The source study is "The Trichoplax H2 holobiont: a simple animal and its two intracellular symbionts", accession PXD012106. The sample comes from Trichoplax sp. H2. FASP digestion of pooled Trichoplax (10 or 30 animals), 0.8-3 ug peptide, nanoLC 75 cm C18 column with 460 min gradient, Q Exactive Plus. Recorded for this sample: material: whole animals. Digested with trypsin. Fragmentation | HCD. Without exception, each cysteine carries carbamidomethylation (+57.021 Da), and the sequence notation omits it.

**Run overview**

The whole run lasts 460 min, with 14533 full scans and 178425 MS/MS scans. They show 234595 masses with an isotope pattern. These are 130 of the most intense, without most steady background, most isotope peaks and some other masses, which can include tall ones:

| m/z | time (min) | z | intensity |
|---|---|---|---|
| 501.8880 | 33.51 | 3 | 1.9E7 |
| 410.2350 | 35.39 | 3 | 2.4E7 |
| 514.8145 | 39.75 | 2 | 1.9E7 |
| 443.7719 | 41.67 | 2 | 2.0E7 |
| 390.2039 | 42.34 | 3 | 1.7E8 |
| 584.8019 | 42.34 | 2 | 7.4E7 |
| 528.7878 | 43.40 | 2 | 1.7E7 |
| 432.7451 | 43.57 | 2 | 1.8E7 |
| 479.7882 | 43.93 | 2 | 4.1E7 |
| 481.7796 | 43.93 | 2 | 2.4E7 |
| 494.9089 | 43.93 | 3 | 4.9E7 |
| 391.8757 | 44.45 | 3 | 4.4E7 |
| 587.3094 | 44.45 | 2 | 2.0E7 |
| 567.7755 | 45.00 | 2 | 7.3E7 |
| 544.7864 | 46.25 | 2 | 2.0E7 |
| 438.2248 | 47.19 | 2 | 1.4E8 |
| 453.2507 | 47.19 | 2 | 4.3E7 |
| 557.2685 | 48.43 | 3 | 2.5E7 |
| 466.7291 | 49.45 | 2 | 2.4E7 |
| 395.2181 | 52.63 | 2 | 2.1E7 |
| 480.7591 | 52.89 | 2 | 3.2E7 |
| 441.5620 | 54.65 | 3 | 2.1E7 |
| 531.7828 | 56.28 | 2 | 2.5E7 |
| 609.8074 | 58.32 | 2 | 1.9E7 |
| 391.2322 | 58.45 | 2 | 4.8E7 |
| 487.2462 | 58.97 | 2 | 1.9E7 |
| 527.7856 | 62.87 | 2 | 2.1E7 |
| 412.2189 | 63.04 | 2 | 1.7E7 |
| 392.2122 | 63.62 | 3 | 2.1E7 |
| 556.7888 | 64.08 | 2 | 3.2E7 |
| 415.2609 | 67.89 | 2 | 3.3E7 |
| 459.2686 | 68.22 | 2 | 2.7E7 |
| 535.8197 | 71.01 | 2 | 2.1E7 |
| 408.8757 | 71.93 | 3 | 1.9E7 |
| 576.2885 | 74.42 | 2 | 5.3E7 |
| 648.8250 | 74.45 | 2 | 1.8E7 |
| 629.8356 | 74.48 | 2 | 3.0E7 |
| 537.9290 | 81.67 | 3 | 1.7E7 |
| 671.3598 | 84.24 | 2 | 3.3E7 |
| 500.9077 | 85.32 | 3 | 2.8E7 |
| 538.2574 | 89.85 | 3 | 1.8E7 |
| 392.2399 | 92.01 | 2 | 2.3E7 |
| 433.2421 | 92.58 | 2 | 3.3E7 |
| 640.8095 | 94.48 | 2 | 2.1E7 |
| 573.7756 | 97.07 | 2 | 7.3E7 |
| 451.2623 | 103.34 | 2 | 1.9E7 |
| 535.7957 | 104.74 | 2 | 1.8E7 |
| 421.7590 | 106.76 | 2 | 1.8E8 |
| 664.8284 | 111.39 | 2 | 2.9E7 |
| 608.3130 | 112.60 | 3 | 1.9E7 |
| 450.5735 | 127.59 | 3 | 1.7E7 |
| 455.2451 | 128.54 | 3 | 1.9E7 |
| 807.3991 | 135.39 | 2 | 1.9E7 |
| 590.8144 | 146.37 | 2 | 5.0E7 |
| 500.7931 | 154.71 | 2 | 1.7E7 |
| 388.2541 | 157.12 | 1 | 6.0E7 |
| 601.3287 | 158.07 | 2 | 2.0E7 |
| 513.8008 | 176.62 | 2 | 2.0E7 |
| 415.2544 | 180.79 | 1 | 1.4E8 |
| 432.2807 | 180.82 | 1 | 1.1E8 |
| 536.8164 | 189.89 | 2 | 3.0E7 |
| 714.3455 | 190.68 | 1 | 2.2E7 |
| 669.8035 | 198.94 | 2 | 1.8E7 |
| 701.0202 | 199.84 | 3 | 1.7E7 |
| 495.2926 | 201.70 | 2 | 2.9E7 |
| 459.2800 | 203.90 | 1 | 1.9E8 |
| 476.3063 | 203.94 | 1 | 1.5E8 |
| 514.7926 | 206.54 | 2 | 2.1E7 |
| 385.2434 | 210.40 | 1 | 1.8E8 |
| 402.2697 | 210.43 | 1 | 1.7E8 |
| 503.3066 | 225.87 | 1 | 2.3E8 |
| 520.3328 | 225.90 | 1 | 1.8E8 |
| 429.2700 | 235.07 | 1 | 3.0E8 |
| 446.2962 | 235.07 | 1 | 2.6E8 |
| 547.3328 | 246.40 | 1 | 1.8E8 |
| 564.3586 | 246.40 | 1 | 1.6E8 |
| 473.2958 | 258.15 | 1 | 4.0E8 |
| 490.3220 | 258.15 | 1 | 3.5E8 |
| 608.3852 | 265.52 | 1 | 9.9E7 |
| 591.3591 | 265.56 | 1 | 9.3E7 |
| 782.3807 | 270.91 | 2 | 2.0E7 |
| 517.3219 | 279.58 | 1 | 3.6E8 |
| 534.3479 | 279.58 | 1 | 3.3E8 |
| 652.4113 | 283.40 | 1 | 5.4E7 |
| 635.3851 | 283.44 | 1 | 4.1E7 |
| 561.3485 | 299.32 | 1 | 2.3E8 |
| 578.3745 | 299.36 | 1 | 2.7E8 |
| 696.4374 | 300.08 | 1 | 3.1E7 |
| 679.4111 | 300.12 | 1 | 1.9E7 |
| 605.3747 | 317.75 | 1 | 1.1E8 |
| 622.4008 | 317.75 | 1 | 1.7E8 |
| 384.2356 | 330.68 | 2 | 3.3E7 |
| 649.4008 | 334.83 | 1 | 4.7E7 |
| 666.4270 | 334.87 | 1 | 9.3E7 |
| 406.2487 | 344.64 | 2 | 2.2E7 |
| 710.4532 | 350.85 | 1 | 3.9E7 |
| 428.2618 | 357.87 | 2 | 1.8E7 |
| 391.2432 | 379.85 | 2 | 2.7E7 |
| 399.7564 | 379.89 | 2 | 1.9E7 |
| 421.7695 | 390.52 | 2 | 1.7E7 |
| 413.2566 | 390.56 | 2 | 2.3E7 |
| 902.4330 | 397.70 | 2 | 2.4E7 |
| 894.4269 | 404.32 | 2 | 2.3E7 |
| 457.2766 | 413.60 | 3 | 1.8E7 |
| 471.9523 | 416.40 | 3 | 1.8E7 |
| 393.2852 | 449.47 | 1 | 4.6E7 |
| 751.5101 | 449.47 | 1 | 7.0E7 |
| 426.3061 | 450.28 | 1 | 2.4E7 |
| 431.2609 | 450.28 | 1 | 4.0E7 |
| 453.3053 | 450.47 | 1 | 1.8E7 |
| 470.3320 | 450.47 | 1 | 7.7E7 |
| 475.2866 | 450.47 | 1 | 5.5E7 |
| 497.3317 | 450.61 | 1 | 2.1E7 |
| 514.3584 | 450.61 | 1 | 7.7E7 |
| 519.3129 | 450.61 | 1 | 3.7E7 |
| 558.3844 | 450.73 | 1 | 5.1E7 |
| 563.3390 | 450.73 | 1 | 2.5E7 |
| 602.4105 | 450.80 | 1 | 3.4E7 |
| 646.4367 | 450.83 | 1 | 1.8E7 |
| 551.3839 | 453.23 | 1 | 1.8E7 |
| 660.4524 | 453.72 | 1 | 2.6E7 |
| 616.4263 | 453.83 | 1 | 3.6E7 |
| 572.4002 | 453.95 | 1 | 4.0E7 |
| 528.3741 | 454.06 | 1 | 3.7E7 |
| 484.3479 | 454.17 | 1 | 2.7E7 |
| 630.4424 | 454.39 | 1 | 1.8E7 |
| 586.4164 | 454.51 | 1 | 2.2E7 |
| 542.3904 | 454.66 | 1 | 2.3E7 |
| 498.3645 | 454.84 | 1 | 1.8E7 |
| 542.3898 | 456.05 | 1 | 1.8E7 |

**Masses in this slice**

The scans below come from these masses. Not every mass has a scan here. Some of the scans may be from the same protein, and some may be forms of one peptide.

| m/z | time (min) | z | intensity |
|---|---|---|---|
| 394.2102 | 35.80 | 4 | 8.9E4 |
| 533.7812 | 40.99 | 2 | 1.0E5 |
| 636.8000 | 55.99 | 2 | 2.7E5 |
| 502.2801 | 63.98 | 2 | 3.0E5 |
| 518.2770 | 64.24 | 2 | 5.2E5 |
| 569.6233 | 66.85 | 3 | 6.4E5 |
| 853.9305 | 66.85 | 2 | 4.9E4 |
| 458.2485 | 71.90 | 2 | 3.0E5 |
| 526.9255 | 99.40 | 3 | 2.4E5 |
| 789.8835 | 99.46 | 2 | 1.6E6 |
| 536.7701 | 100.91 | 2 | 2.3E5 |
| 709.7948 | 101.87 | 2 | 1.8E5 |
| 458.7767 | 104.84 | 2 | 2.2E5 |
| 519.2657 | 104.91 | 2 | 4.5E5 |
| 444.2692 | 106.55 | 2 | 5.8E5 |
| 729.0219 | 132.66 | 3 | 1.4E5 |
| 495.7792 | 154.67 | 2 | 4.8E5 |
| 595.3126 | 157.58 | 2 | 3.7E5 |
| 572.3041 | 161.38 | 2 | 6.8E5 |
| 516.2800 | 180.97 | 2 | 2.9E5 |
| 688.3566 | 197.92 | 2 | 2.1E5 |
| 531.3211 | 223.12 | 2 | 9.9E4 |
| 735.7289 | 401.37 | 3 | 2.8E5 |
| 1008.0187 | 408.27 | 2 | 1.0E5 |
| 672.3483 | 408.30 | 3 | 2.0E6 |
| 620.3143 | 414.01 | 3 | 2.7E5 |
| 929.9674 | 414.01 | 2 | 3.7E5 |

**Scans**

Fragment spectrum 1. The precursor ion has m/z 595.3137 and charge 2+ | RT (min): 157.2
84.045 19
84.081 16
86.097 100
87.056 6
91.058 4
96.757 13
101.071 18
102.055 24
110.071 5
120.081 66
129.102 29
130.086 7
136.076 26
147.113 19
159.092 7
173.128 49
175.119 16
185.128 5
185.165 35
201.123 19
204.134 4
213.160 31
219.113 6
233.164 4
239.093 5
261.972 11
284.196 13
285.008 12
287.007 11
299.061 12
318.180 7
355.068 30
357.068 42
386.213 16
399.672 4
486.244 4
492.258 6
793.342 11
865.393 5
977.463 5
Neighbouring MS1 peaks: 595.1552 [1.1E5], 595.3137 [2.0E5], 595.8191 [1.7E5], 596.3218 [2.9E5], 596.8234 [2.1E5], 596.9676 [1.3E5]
Top candidate: VLAIEYDPNR (99%)
From: Uncharacterized protein (TRIADDRAFT_26453, B3RZ67, Trichoplax adhaerens)
Ion assignments: 84.045 E-H2O immonium | 86.097 L/I immonium | 87.056 N immonium | 102.055 E immonium | 136.076 Y immonium | 175.119 y1 | 185.165 a2 | 213.160 b2 | 284.196 b3 | 386.213 y3 | 793.342 y6 | 977.463 y8

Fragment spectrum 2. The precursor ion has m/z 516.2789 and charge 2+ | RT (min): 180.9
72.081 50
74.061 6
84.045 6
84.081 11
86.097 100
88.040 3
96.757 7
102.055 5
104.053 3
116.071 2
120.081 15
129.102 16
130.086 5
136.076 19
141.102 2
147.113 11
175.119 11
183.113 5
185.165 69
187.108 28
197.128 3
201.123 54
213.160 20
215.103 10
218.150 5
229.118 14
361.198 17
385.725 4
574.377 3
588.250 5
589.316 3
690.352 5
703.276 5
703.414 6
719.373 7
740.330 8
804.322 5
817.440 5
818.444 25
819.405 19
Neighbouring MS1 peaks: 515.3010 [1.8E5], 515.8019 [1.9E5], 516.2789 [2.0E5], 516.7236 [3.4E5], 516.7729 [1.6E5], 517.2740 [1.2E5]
Top candidate: LVETLDWR (98%)
From: UDP-glucose:glycoprotein glucosyltransferase 1 (TRIADDRAFT_52234, B3RM47, Trichoplax adhaerens)
Ion assignments: 72.081 V immonium | 74.061 T immonium | 84.045 E-H2O immonium | 86.097 L/I immonium | 88.040 D immonium | 102.055 E immonium | 175.119 y1 | 185.165 a2 | 201.123 internal VE-CO | 213.160 b2 | 229.118 internal VE | 361.198 y2 | 589.316 y4 | 690.352 y5 | 819.405 y6

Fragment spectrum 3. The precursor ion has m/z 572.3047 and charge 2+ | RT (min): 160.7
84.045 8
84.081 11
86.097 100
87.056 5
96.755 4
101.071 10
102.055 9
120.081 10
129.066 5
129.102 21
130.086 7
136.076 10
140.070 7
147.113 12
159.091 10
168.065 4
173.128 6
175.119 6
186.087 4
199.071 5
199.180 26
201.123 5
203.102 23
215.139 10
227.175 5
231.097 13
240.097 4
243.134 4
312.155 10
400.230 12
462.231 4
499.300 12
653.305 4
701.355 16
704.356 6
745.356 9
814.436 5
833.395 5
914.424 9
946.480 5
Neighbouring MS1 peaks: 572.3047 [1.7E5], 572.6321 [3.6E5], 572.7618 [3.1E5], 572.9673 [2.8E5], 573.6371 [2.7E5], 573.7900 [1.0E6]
Top candidate: ESLLSDVPAGR (99%)
From: UDP-glucose:glycoprotein glucosyltransferase 1 (TRIADDRAFT_52234, B3RM47, Trichoplax adhaerens)
Ion assignments: 84.045 E-H2O immonium | 86.097 L/I immonium | 102.055 a1 | 175.119 y1 | 199.071 b2-H2O | 312.155 b3-H2O | 400.230 y4 | 499.300 y5 | 701.355 y7 | 814.436 y8
Apparently also in the isolation window: ILGQDDKIELEETGR/3 at m/z 572.63, with 227.175 b2 | 462.231 y4 | 704.356 y6 | 833.395 y7 | 946.480 y8

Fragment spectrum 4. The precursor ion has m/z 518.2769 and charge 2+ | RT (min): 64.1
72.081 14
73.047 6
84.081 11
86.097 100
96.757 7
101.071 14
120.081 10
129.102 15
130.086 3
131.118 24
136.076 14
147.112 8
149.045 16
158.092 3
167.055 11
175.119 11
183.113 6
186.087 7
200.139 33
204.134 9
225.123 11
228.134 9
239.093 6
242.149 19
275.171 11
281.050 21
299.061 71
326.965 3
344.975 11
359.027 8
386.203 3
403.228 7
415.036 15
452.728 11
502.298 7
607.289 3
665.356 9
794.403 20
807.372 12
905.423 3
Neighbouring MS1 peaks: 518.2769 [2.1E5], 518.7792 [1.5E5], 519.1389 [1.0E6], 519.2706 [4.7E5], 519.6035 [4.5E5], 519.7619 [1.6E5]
Top candidate: LQEYVQAGK (99%)
From: UDP-glucose:glycoprotein glucosyltransferase 1 (TRIADDRAFT_52234, B3RM47, Trichoplax adhaerens)
Ion assignments: 72.081 V immonium | 84.081 K-NH3 immonium | 86.097 L/I immonium | 101.071 Q immonium | 129.102 y1-H2O | 130.086 y1-NH3 | 136.076 Y immonium | 147.112 y1 | 200.139 internal VQ-CO | 204.134 y2 | 225.123 b2-NH3 | 228.134 internal VQ | 242.149 b2 | 275.171 y3 | 386.203 y4-NH3 | 403.228 y4 | 452.728 y8-H2O^2+ | 502.298 y5 | 665.356 y6 | 794.403 y7

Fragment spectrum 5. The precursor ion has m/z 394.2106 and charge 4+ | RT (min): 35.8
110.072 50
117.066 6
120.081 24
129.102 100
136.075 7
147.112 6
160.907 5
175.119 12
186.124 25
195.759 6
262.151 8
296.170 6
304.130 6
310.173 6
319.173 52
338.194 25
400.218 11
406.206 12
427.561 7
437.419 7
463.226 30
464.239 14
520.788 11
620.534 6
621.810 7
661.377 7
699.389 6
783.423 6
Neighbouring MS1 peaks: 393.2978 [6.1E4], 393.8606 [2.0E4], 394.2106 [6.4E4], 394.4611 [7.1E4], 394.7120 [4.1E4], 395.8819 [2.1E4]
Top candidate: GAGKPIHHEIAGSGSR (99%)
From: Mucin-like protein (TRIADDRAFT_51368, B3RIU2, Trichoplax adhaerens)
Ion assignments: 110.072 H immonium | 175.119 y1 | 186.124 internal GK | 262.151 y2 | 296.170 b4-H2O | 319.173 y3 | 406.206 y4 | 463.226 y5 | 464.239 b9^2+ | 520.788 b10^2+ | 661.377 b7

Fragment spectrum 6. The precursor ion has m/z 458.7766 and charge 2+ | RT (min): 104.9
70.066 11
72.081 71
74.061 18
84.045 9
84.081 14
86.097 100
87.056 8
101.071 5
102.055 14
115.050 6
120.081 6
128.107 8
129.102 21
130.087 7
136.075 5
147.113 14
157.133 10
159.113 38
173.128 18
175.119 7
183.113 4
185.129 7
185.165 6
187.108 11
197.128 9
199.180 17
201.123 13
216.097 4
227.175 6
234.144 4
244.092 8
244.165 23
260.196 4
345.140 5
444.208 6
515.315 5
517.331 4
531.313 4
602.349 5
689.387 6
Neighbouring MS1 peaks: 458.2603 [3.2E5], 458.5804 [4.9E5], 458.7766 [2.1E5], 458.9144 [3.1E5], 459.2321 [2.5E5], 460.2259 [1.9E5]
Top candidate: SVNVALVSK (95%)
From: UDP-glucose:glycoprotein glucosyltransferase 1 (TRIADDRAFT_52234, B3RM47, Trichoplax adhaerens)
Ion assignments: 72.081 V immonium | 84.081 K-NH3 immonium | 86.097 L/I immonium | 87.056 N immonium | 129.102 y1-H2O | 130.087 y1-NH3 | 147.113 y1 | 157.133 internal AL-CO | 159.113 a2 | 185.129 internal AL | 187.108 b2 | 234.144 y2 | 517.331 y5

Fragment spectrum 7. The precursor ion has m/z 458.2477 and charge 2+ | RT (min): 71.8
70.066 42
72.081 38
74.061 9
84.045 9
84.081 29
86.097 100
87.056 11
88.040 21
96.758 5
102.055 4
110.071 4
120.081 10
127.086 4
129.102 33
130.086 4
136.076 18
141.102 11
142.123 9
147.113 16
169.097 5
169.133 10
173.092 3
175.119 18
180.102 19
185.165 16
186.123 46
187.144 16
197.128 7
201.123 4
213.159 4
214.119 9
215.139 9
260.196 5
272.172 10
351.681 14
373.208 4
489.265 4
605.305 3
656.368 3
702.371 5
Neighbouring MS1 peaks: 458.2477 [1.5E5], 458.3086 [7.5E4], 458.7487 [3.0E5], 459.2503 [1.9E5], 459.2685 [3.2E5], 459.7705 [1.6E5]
Top candidate: NVNVNDLK (98%)
From: UDP-glucose:glycoprotein glucosyltransferase 1 (TRIADDRAFT_52234, B3RM47, Trichoplax adhaerens)
Ion assignments: 72.081 V immonium | 84.081 K-NH3 immonium | 86.097 L/I immonium | 87.056 a1 | 88.040 D immonium | 129.102 y1-H2O | 130.086 y1-NH3 | 147.113 y1 | 186.123 a2 | 214.119 b2 | 260.196 y2 | 489.265 y4 | 702.371 y6

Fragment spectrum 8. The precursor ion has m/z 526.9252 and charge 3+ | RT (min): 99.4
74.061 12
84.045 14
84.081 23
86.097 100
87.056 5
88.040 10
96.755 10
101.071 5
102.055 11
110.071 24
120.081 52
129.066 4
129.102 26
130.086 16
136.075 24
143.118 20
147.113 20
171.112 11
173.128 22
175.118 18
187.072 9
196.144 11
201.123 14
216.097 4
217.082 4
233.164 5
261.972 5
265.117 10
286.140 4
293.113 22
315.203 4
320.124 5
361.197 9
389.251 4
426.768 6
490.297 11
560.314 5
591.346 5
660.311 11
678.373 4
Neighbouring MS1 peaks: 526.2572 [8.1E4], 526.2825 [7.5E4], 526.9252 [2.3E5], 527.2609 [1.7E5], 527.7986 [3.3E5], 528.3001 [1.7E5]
Top candidate: VADESINDGSTTTIR (99%)
From: Caffeoyl-CoA O-methyltransferase (TRIADDRAFT_33765, B3SD93, Trichoplax adhaerens)
Ion assignments: 74.061 T immonium | 84.045 E-H2O immonium | 86.097 L/I immonium | 87.056 N immonium | 88.040 D immonium | 102.055 E immonium | 143.118 a2 | 171.112 b2 | 175.118 y1 | 286.140 b3 | 389.251 y3 | 490.297 y4 | 591.346 y5 | 678.373 y6

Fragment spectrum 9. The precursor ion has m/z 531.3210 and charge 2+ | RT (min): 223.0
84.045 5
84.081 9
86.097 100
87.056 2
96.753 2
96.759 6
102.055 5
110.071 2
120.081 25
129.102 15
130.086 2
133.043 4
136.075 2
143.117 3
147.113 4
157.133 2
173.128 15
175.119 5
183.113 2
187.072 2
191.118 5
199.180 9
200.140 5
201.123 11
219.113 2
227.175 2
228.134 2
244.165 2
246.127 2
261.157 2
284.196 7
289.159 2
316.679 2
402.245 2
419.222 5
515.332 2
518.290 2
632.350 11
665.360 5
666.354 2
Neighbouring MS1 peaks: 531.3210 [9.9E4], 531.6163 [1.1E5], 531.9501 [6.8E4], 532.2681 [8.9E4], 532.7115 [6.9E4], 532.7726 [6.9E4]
Top candidate: LGILFVSANK (99%)
From: UDP-glucose:glycoprotein glucosyltransferase 1 (TRIADDRAFT_52234, B3RM47, Trichoplax adhaerens)
Ion assignments: 84.081 K-NH3 immonium | 86.097 L/I immonium | 87.056 N immonium | 120.081 F immonium | 129.102 y1-H2O | 130.086 y1-NH3 | 143.117 a2 | 147.113 y1 | 199.180 internal IL-CO | 227.175 internal IL | 261.157 y2 | 284.196 b3 | 419.222 y4 | 518.290 y5 | 665.360 y6

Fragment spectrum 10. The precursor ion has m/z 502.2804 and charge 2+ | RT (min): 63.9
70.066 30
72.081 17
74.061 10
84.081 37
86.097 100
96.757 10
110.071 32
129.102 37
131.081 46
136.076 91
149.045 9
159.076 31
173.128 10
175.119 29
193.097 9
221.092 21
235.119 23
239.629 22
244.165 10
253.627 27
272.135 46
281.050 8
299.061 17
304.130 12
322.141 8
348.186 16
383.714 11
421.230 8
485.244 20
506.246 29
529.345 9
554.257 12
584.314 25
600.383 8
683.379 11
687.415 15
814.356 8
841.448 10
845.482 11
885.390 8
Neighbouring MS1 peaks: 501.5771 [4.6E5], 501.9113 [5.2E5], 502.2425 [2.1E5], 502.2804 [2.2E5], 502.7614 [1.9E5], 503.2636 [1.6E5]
Top candidate: SAGTSAQIIR (99%)
From: Uncharacterized protein (TRIADDRAFT_26453, B3RZ67, Trichoplax adhaerens)
Ion assignments: 74.061 T immonium | 86.097 L/I immonium | 131.081 a2 | 159.076 b2 | 175.119 y1 | 529.345 y4 | 600.383 y5 | 687.415 y6 | 845.482 y8

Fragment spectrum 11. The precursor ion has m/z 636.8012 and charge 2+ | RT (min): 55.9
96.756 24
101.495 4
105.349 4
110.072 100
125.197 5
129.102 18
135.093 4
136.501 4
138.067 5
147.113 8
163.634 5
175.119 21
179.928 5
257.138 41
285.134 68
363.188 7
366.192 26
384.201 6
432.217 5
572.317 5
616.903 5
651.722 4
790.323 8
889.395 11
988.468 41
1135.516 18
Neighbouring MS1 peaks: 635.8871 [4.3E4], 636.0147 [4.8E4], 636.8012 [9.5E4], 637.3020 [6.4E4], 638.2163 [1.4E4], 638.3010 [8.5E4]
Top candidate: HFVVNEDQER (99%)
From: UDP-glucose:glycoprotein glucosyltransferase 1 (TRIADDRAFT_52234, B3RM47, Trichoplax adhaerens)
Ion assignments: 110.072 H immonium | 175.119 y1 | 257.138 a2 | 285.134 b2 | 366.192 b3-H2O | 384.201 b3 | 432.217 y3 | 790.323 y6 | 889.395 y7 | 988.468 y8 | 1135.516 y9

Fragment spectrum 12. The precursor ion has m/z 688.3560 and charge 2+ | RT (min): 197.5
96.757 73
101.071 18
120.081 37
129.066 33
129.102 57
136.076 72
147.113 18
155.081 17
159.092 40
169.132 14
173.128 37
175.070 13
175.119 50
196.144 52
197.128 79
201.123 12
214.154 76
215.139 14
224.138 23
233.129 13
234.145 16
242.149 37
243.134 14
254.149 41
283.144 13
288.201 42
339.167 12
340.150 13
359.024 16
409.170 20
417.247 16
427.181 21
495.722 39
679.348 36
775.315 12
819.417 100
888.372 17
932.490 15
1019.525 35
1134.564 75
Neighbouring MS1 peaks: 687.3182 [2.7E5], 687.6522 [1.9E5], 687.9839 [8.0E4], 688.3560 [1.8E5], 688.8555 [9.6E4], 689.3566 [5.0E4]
Top candidate: QIDSISSLDEIR (99%)
From: UDP-glucose:glycoprotein glucosyltransferase 1 (TRIADDRAFT_52234, B3RM47, Trichoplax adhaerens)
Ion assignments: 101.071 a1 | 173.128 internal SI-CO | 175.070 internal SS | 175.119 y1 | 201.123 internal SI | 214.154 a2 | 215.139 internal EI-CO | 224.138 b2-H2O | 242.149 b2 | 243.134 internal EI | 288.201 y2 | 339.167 b3-H2O | 340.150 b3-NH3 | 417.247 y3 | 427.181 b4-NH3 | 679.348 parent-H2O^2+ | 819.417 y7 | 932.490 y8 | 1019.525 y9 | 1134.564 y10

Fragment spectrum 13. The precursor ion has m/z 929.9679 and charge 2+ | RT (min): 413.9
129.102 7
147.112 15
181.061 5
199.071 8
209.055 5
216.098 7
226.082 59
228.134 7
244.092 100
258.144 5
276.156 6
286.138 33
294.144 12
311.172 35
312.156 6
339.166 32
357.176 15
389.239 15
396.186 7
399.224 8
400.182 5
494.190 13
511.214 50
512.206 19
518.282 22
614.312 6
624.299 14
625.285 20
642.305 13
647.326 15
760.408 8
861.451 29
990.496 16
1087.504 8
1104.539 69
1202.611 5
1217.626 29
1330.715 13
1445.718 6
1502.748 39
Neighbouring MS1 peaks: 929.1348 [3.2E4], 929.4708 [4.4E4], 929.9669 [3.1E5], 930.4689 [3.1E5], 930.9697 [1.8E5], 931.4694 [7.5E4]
Top candidate: ENIGDLINETLEELEK (99%)
From: Uncharacterized protein (TRIADDRAFT_25747, B3RY05, Trichoplax adhaerens)
Ion assignments: 129.102 y1-H2O | 147.112 y1 | 216.098 a2 | 226.082 b2-H2O | 228.134 internal NI | 244.092 b2 | 258.144 y2-H2O | 276.156 y2 | 286.138 internal IGD | 339.166 b3-H2O | 357.176 b3 | 389.239 y3 | 396.186 b4-H2O | 399.224 internal IGDL | 400.182 internal NIGD | 511.214 b5-H2O | 518.282 y4 | 614.312 a6 | 624.299 b6-H2O | 625.285 b6-NH3 | 642.305 b6 | 647.326 y5 | 760.408 y6 | 861.451 y7 | 990.496 y8 | 1087.504 y9-NH3 | 1104.539 y9 | 1217.626 y10 | 1330.715 y11 | 1445.718 y12 | 1502.748 y13

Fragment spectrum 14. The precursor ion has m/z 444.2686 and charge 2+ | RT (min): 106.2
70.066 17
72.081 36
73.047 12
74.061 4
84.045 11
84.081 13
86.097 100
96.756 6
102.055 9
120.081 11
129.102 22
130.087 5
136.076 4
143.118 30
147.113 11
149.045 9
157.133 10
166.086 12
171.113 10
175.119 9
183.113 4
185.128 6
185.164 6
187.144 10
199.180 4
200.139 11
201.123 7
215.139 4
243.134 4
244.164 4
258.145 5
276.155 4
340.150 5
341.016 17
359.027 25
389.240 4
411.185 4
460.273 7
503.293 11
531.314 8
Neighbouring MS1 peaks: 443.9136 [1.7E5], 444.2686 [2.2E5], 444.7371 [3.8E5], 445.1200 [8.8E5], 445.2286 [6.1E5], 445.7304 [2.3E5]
Top candidate: ELLAIAEK isolated at M+1 (80%); else something else (20%)
Ion assignments: 84.045 E-H2O immonium | 84.081 K-NH3 immonium | 86.097 L/I immonium | 102.055 a1 | 129.102 y1-H2O | 130.087 y1-NH3 | 147.113 y1 | 215.139 a2 | 243.134 b2 | 258.145 y2-H2O | 276.155 y2 | 460.273 y4 | 531.314 y5

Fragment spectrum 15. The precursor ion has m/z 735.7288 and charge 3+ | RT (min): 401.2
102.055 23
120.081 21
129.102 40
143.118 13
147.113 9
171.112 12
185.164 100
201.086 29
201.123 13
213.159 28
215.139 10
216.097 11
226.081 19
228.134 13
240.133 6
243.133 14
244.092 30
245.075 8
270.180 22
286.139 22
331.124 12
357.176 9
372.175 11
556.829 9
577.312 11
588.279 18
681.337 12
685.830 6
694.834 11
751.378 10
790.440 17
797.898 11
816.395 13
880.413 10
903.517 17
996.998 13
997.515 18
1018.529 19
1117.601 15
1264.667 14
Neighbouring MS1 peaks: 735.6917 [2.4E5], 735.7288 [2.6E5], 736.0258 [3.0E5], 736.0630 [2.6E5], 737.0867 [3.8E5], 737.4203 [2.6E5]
Top candidate: VIGLDISNEFVDIGRPFWK (99%)
From: Caffeoyl-CoA O-methyltransferase (TRIADDRAFT_33765, B3SD93, Trichoplax adhaerens)
Ion assignments: 102.055 E immonium | 120.081 F immonium | 129.102 y1-H2O | 143.118 internal IG-CO | 147.113 y1 | 171.112 internal IG | 185.164 a2 | 201.123 internal IS | 213.159 b2 | 216.097 internal NE-CO | 226.081 internal NE-H2O | 244.092 internal NE | 270.180 b3 | 286.139 internal GLD | 331.124 internal SNE | 577.312 y4 | 790.440 y6 | 797.898 y13^2+ | 903.517 y7 | 996.998 y17^2+ | 1018.529 y8 | 1117.601 y9 | 1264.667 y10

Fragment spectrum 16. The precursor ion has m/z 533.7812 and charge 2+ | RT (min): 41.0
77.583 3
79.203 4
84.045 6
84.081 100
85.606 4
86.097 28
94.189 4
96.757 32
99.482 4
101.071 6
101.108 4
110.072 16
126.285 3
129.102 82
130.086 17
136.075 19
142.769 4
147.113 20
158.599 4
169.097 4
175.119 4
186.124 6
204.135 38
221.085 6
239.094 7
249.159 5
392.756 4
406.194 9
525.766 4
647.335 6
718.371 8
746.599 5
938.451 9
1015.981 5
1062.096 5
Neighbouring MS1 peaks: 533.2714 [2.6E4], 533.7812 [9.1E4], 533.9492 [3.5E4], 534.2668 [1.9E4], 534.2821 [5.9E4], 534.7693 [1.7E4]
Top candidate: KGYALQSDGK (99%)
From: Mucin-like protein (TRIADDRAFT_51368, B3RIU2, Trichoplax adhaerens)
Ion assignments: 84.045 Q-NH3 immonium | 84.081 K-NH3 immonium | 86.097 L/I immonium | 101.071 Q immonium | 101.108 a1 | 129.102 y1-H2O | 130.086 y1-NH3 | 136.075 Y immonium | 147.113 y1 | 169.097 b2-NH3 | 186.124 b2 | 204.135 y2 | 406.194 y4 | 647.335 y6 | 718.371 y7 | 938.451 y9

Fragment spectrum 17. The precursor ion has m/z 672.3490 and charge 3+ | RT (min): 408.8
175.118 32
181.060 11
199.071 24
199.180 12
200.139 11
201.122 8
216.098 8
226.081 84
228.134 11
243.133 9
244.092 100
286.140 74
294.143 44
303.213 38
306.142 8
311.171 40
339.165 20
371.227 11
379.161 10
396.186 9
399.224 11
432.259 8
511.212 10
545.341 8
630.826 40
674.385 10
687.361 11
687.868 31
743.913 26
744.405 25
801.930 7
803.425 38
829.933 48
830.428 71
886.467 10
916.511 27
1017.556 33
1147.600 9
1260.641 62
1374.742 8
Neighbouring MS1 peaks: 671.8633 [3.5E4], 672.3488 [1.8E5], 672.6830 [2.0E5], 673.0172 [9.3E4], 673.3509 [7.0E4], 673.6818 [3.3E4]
Relative to scan 13, the neutral mass is about 156.10 Da heavier. Recurring here: scan 13's b2. Moved by the same mass: scan 13's y1 to 303.213 (y2 here), y2 to 432.259 (y3 here), y3 to 545.341 (y4 here), y4 to 674.385 (y5 here), y5 to 803.425 (y6 here).
Top candidate: ENIGDLINETLEELEKR (99%)
From: Uncharacterized protein (TRIADDRAFT_25747, B3RY05, Trichoplax adhaerens)
Ion assignments: 175.118 y1 | 200.139 internal NI-CO | 216.098 a2 | 226.081 b2-H2O | 228.134 internal NI | 243.133 internal LE | 244.092 b2 | 286.140 internal IGD | 303.213 y2 | 339.165 b3-H2O | 371.227 internal LEK | 396.186 b4-H2O | 399.224 internal IGDL | 432.259 y3 | 511.212 b5-H2O | 545.341 y4 | 630.826 y10^2+ | 674.385 y5 | 687.361 y11^2+ | 743.913 y12^2+ | 803.425 y6 | 829.933 y14^2+ | 830.428 y14^2+ iso1 | 886.467 y15^2+ | 916.511 y7 | 1017.556 y8 | 1260.641 y10

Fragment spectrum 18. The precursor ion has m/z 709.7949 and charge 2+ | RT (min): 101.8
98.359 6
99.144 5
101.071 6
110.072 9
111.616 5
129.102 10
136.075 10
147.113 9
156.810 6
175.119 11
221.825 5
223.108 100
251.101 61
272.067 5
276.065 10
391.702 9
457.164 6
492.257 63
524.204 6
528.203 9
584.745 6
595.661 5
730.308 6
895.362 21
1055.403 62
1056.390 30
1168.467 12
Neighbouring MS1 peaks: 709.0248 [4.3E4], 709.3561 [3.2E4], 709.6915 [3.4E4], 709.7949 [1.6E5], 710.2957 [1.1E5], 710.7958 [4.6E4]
Top candidate: SYICDCQPGYR (99%)
From: Mucin-like protein (TRIADDRAFT_51368, B3RIU2, Trichoplax adhaerens)
Ion assignments: 101.071 Q immonium | 136.075 Y immonium | 175.119 y1 | 223.108 a2 | 251.101 b2 | 276.065 internal CD | 492.257 y4 | 528.203 y8^2+ | 584.745 y9^2+ | 895.362 y7 | 1055.403 y8 | 1168.467 y9

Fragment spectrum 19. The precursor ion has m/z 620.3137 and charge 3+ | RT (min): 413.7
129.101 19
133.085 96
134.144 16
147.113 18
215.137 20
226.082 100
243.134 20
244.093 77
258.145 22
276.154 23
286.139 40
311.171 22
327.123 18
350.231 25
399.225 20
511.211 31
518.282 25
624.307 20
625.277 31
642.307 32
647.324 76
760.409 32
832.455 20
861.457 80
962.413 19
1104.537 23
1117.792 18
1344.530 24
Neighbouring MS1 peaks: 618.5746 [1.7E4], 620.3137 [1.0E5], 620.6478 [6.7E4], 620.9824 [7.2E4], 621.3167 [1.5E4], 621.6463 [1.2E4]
The same neutral mass as scan 13, in a different charge state and at about the same time. Recurring here: that scan's b6, y1, y2, y4, y5, y6, y7 and y9.
Top candidate: ENIGDLINETLEELEK (99%)
From: Uncharacterized protein (TRIADDRAFT_25747, B3RY05, Trichoplax adhaerens)
Ion assignments: 129.101 y1-H2O | 147.113 y1 | 215.137 internal TL | 226.082 b2-H2O | 243.134 internal LE | 244.093 b2 | 258.145 y2-H2O | 276.154 y2 | 286.139 internal IGD | 399.225 internal IGDL | 511.211 b5-H2O | 518.282 y4 | 625.277 b6-NH3 | 642.307 b6 | 647.324 y5 | 760.409 y6 | 861.457 y7 | 1104.537 y9

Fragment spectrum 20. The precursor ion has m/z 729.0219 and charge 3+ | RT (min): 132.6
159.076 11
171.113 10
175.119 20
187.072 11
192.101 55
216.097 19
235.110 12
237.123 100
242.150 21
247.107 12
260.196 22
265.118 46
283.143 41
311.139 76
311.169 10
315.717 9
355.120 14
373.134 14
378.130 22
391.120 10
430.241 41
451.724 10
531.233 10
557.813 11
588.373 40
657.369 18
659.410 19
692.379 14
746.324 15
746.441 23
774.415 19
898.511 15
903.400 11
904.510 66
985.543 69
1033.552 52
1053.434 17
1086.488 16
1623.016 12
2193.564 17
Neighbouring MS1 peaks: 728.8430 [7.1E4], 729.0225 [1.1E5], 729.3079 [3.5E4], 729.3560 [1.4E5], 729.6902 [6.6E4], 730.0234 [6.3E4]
Top candidate: YTEESKADEVEGTSAAASVIK (90%)
From: UDP-glucose:glycoprotein glucosyltransferase 1 (TRIADDRAFT_52234, B3RM47, Trichoplax adhaerens)
Ion assignments: 237.123 a2 | 247.107 b2-H2O | 260.196 y2 | 265.118 b2 | 557.813 y12-H2O^2+ | 588.373 y6 | 659.410 y7 | 746.441 y8 | 904.510 y10 | 1033.552 y11 | 1053.434 b9

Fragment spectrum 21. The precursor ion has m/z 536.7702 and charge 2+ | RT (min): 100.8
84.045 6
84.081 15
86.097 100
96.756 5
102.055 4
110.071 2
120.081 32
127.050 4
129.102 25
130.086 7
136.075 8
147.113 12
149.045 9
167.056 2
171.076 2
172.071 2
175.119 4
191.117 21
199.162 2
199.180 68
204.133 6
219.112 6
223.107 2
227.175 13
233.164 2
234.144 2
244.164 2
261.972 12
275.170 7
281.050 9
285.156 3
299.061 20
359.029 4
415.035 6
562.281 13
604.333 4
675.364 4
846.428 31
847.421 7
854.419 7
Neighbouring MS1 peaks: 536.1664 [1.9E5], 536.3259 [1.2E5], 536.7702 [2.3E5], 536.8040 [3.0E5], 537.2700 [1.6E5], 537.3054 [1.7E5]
Top candidate: AFSYIQESK (95%)
From: UDP-glucose:glycoprotein glucosyltransferase 1 (TRIADDRAFT_52234, B3RM47, Trichoplax adhaerens)
Ion assignments: 84.045 E-H2O immonium | 84.081 K-NH3 immonium | 86.097 L/I immonium | 102.055 E immonium | 120.081 F immonium | 129.102 y1-H2O | 130.086 y1-NH3 | 136.075 Y immonium | 147.113 y1 | 191.117 a2 | 219.112 b2 | 234.144 y2 | 604.333 y5 | 854.419 y7

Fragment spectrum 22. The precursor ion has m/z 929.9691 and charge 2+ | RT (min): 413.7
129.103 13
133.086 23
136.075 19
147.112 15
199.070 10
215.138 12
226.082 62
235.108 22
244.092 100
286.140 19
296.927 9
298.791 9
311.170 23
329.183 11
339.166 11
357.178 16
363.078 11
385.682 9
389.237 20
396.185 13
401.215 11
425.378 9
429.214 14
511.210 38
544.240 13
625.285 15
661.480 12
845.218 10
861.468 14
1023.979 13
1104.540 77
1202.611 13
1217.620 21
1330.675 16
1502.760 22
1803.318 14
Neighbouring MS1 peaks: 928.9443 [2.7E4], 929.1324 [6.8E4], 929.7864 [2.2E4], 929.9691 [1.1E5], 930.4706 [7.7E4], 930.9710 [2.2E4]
The same precursor as scan 13 and at about the same time. Shared peaks include that scan's b2, b3, y1, y3, y7, y9, y10 and y13.
Top candidate: ENIGDLINETLEELEK (90%)
From: Uncharacterized protein (TRIADDRAFT_25747, B3RY05, Trichoplax adhaerens)
Ion assignments: 129.103 y1-H2O | 147.112 y1 | 215.138 internal TL | 226.082 b2-H2O | 244.092 b2 | 286.140 internal IGD | 329.183 a3 | 339.166 b3-H2O | 357.178 b3 | 389.237 y3 | 396.185 b4-H2O | 511.210 b5-H2O | 625.285 b6-NH3 | 861.468 y7 | 1104.540 y9 | 1217.620 y10 | 1502.760 y13

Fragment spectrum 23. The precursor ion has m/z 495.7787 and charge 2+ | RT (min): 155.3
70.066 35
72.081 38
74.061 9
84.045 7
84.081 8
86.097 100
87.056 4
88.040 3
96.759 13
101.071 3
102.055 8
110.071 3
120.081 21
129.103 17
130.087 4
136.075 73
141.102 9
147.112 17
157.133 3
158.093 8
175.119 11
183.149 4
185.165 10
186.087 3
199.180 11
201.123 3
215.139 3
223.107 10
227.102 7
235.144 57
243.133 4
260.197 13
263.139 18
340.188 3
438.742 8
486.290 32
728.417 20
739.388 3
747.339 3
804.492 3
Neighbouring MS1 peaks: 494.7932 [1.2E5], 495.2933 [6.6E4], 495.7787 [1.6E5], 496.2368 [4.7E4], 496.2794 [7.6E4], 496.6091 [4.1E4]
Top candidate: YVLEPELK (95%)
From: UDP-glucose:glycoprotein glucosyltransferase 1 (TRIADDRAFT_52234, B3RM47, Trichoplax adhaerens)
Ion assignments: 70.066 P immonium | 72.081 V immonium | 84.045 E-H2O immonium | 84.081 K-NH3 immonium | 86.097 L/I immonium | 102.055 E immonium | 129.103 y1-H2O | 130.087 y1-NH3 | 136.075 Y immonium | 147.112 y1 | 215.139 internal LE-CO | 227.102 internal EP | 235.144 a2 | 243.133 internal LE | 260.197 y2 | 263.139 b2 | 340.188 internal LEP | 486.290 y4 | 728.417 y6

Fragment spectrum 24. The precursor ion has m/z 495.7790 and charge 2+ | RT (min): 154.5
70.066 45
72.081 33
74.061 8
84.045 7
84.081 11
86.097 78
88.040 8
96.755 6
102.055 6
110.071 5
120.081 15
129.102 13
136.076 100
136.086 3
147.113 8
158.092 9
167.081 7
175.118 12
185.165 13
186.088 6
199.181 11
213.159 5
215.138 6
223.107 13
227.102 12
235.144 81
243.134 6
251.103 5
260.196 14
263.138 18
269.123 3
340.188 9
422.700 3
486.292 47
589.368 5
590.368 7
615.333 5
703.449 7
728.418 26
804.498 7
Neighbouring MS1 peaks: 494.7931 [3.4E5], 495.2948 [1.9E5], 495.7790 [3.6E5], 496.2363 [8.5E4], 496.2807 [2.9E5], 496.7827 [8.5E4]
Same precursor as scan 23. Shared peaks include scan 23's b2, y1, y2, y4 and y6.
Top candidate: YVLEPELK (99%)
From: UDP-glucose:glycoprotein glucosyltransferase 1 (TRIADDRAFT_52234, B3RM47, Trichoplax adhaerens)
Ion assignments: 70.066 P immonium | 72.081 V immonium | 84.045 E-H2O immonium | 84.081 K-NH3 immonium | 86.097 L/I immonium | 102.055 E immonium | 129.102 y1-H2O | 136.076 Y immonium | 147.113 y1 | 185.165 internal VL-CO | 213.159 internal VL | 215.138 internal LE-CO | 227.102 internal EP | 235.144 a2 | 243.134 internal LE | 260.196 y2 | 263.138 b2 | 340.188 internal LEP | 486.292 y4 | 615.333 y5 | 728.418 y6

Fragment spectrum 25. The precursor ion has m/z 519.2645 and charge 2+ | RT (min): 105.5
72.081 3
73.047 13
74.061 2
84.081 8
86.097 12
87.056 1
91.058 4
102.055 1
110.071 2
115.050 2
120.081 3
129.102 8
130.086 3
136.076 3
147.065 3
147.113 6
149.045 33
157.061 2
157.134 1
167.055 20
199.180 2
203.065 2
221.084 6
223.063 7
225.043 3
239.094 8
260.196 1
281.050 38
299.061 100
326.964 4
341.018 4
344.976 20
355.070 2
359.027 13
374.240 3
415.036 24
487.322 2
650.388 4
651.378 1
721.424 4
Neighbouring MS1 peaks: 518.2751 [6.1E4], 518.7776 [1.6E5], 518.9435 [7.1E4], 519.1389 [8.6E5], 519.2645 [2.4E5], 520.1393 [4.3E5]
Top candidate: GGSDAYINIK (90%)
From: Uncharacterized protein (TRIADDRAFT_25747, B3RY05, Trichoplax adhaerens)
Ion assignments: 84.081 K-NH3 immonium | 86.097 L/I immonium | 87.056 a2 | 115.050 b2 | 129.102 y1-H2O | 130.086 y1-NH3 | 136.076 Y immonium | 147.113 y1 | 260.196 y2 | 374.240 y3 | 487.322 y4 | 650.388 y5 | 721.424 y6

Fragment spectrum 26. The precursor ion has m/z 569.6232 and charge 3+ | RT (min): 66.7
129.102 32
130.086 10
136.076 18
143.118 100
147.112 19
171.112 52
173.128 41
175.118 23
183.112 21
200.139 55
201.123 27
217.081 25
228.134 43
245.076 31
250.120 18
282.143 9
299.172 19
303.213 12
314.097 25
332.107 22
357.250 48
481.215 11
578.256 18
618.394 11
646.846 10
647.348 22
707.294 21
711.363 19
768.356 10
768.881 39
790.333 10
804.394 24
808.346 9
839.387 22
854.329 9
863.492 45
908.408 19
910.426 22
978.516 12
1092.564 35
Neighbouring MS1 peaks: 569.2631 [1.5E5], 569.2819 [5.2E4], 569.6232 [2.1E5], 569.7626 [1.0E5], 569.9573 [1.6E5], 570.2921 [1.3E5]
Relative to scan 8, the neutral mass is about 128.09 Da heavier. The peaks in common include that scan's b2. Shifted by that mass: scan 8's y1 to 303.213 (y2 here), y4 to 618.394 (y5 here).
Top candidate: VADESINDGSTTTIRK (99%)
From: Caffeoyl-CoA O-methyltransferase (TRIADDRAFT_33765, B3SD93, Trichoplax adhaerens)
Ion assignments: 129.102 y1-H2O | 130.086 y1-NH3 | 143.118 a2 | 147.112 y1 | 171.112 b2 | 173.128 internal SI-CO | 183.112 internal SI-H2O | 200.139 y3-NH3^2+ | 201.123 internal SI | 217.081 internal ES | 228.134 internal IN | 245.076 internal DE | 303.213 y2 | 314.097 internal DES-H2O | 332.107 internal DES | 618.394 y5 | 646.846 y12^2+ | 711.363 y13^2+ | 768.881 y14^2+ | 804.394 y15^2+ | 863.492 y8 | 978.516 y9 | 1092.564 y10

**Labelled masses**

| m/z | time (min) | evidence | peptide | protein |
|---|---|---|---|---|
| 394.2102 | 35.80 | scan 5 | GAGKPIHHEIAGSGSR | Mucin-like protein (B3RIU2) |
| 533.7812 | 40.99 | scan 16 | KGYALQSDGK | Mucin-like protein (B3RIU2) |
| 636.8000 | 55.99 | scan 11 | HFVVNEDQER | UDP-glucose:glycoprotein glucosyltransferase 1 (B3RM47) |
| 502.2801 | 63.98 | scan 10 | SAGTSAQIIR | Uncharacterized protein (B3RZ67) |
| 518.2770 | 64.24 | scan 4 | LQEYVQAGK | UDP-glucose:glycoprotein glucosyltransferase 1 (B3RM47) |
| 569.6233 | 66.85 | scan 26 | VADESINDGSTTTIRK | Caffeoyl-CoA O-methyltransferase (B3SD93) |
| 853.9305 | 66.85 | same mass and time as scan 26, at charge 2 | VADESINDGSTTTIRK | Caffeoyl-CoA O-methyltransferase (B3SD93) |
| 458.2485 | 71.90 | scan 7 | NVNVNDLK | UDP-glucose:glycoprotein glucosyltransferase 1 (B3RM47) |
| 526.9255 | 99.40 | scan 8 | VADESINDGSTTTIR | Caffeoyl-CoA O-methyltransferase (B3SD93) |
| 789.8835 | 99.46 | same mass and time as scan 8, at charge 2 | VADESINDGSTTTIR | Caffeoyl-CoA O-methyltransferase (B3SD93) |
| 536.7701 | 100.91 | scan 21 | AFSYIQESK | UDP-glucose:glycoprotein glucosyltransferase 1 (B3RM47) |
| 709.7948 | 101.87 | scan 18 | SYICDCQPGYR | Mucin-like protein (B3RIU2) |
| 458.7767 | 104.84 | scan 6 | SVNVALVSK | UDP-glucose:glycoprotein glucosyltransferase 1 (B3RM47) |
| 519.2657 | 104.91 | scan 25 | GGSDAYINIK | Uncharacterized protein (B3RY05) |
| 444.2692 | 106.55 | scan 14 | ELLAIAEK isolated at M+1 (uncertain) | - |
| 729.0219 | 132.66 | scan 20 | YTEESKADEVEGTSAAASVIK | UDP-glucose:glycoprotein glucosyltransferase 1 (B3RM47) |
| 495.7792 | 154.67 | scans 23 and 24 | YVLEPELK | UDP-glucose:glycoprotein glucosyltransferase 1 (B3RM47) |
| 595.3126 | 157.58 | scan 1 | VLAIEYDPNR | Uncharacterized protein (B3RZ67) |
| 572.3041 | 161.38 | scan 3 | ESLLSDVPAGR | UDP-glucose:glycoprotein glucosyltransferase 1 (B3RM47) |
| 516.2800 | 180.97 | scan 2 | LVETLDWR | UDP-glucose:glycoprotein glucosyltransferase 1 (B3RM47) |
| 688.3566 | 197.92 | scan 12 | QIDSISSLDEIR | UDP-glucose:glycoprotein glucosyltransferase 1 (B3RM47) |
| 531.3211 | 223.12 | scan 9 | LGILFVSANK | UDP-glucose:glycoprotein glucosyltransferase 1 (B3RM47) |
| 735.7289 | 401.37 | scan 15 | VIGLDISNEFVDIGRPFWK | Caffeoyl-CoA O-methyltransferase (B3SD93) |
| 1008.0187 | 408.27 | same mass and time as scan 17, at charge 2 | ENIGDLINETLEELEKR | Uncharacterized protein (B3RY05) |
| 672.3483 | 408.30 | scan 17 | ENIGDLINETLEELEKR | Uncharacterized protein (B3RY05) |
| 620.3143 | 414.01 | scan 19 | ENIGDLINETLEELEK | Uncharacterized protein (B3RY05) |
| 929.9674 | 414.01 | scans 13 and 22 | ENIGDLINETLEELEK | Uncharacterized protein (B3RY05) |

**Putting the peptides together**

- Scans 1 and 10: 2 peptides of Uncharacterized protein (TRIADDRAFT_26453, B3RZ67, Trichoplax adhaerens). These scans cover residues 39-48 and 121-130 of its 210 residues.
- Scans 2, 3, 4, 6, 7, 9, 11, 12, 20, 21, 23 and 24: 11 peptides of UDP-glucose:glycoprotein glucosyltransferase 1 (TRIADDRAFT_52234, B3RM47, Trichoplax adhaerens). These scans cover residues 31-39, 213-222, 512-521, 538-546, 642-650, 689-709, 807-826, 885-892, 1012-1019 and 1190-1200 of its 1504 residues.
- Scans 5, 16 and 18: 3 peptides of Mucin-like protein (TRIADDRAFT_51368, B3RIU2, Trichoplax adhaerens). These scans cover residues 295-310, 953-963 and 1040-1049 of its 1487 residues.
- Scans 8, 15 and 26: 3 peptides of Caffeoyl-CoA O-methyltransferase (TRIADDRAFT_33765, B3SD93, Trichoplax adhaerens). These scans cover residues 85-103 and 174-189 of its 217 residues.
- Scans 13, 17, 19, 22 and 25: 3 peptides of Uncharacterized protein (TRIADDRAFT_25747, B3RY05, Trichoplax adhaerens). These scans cover residues 198-224 of its 236 residues.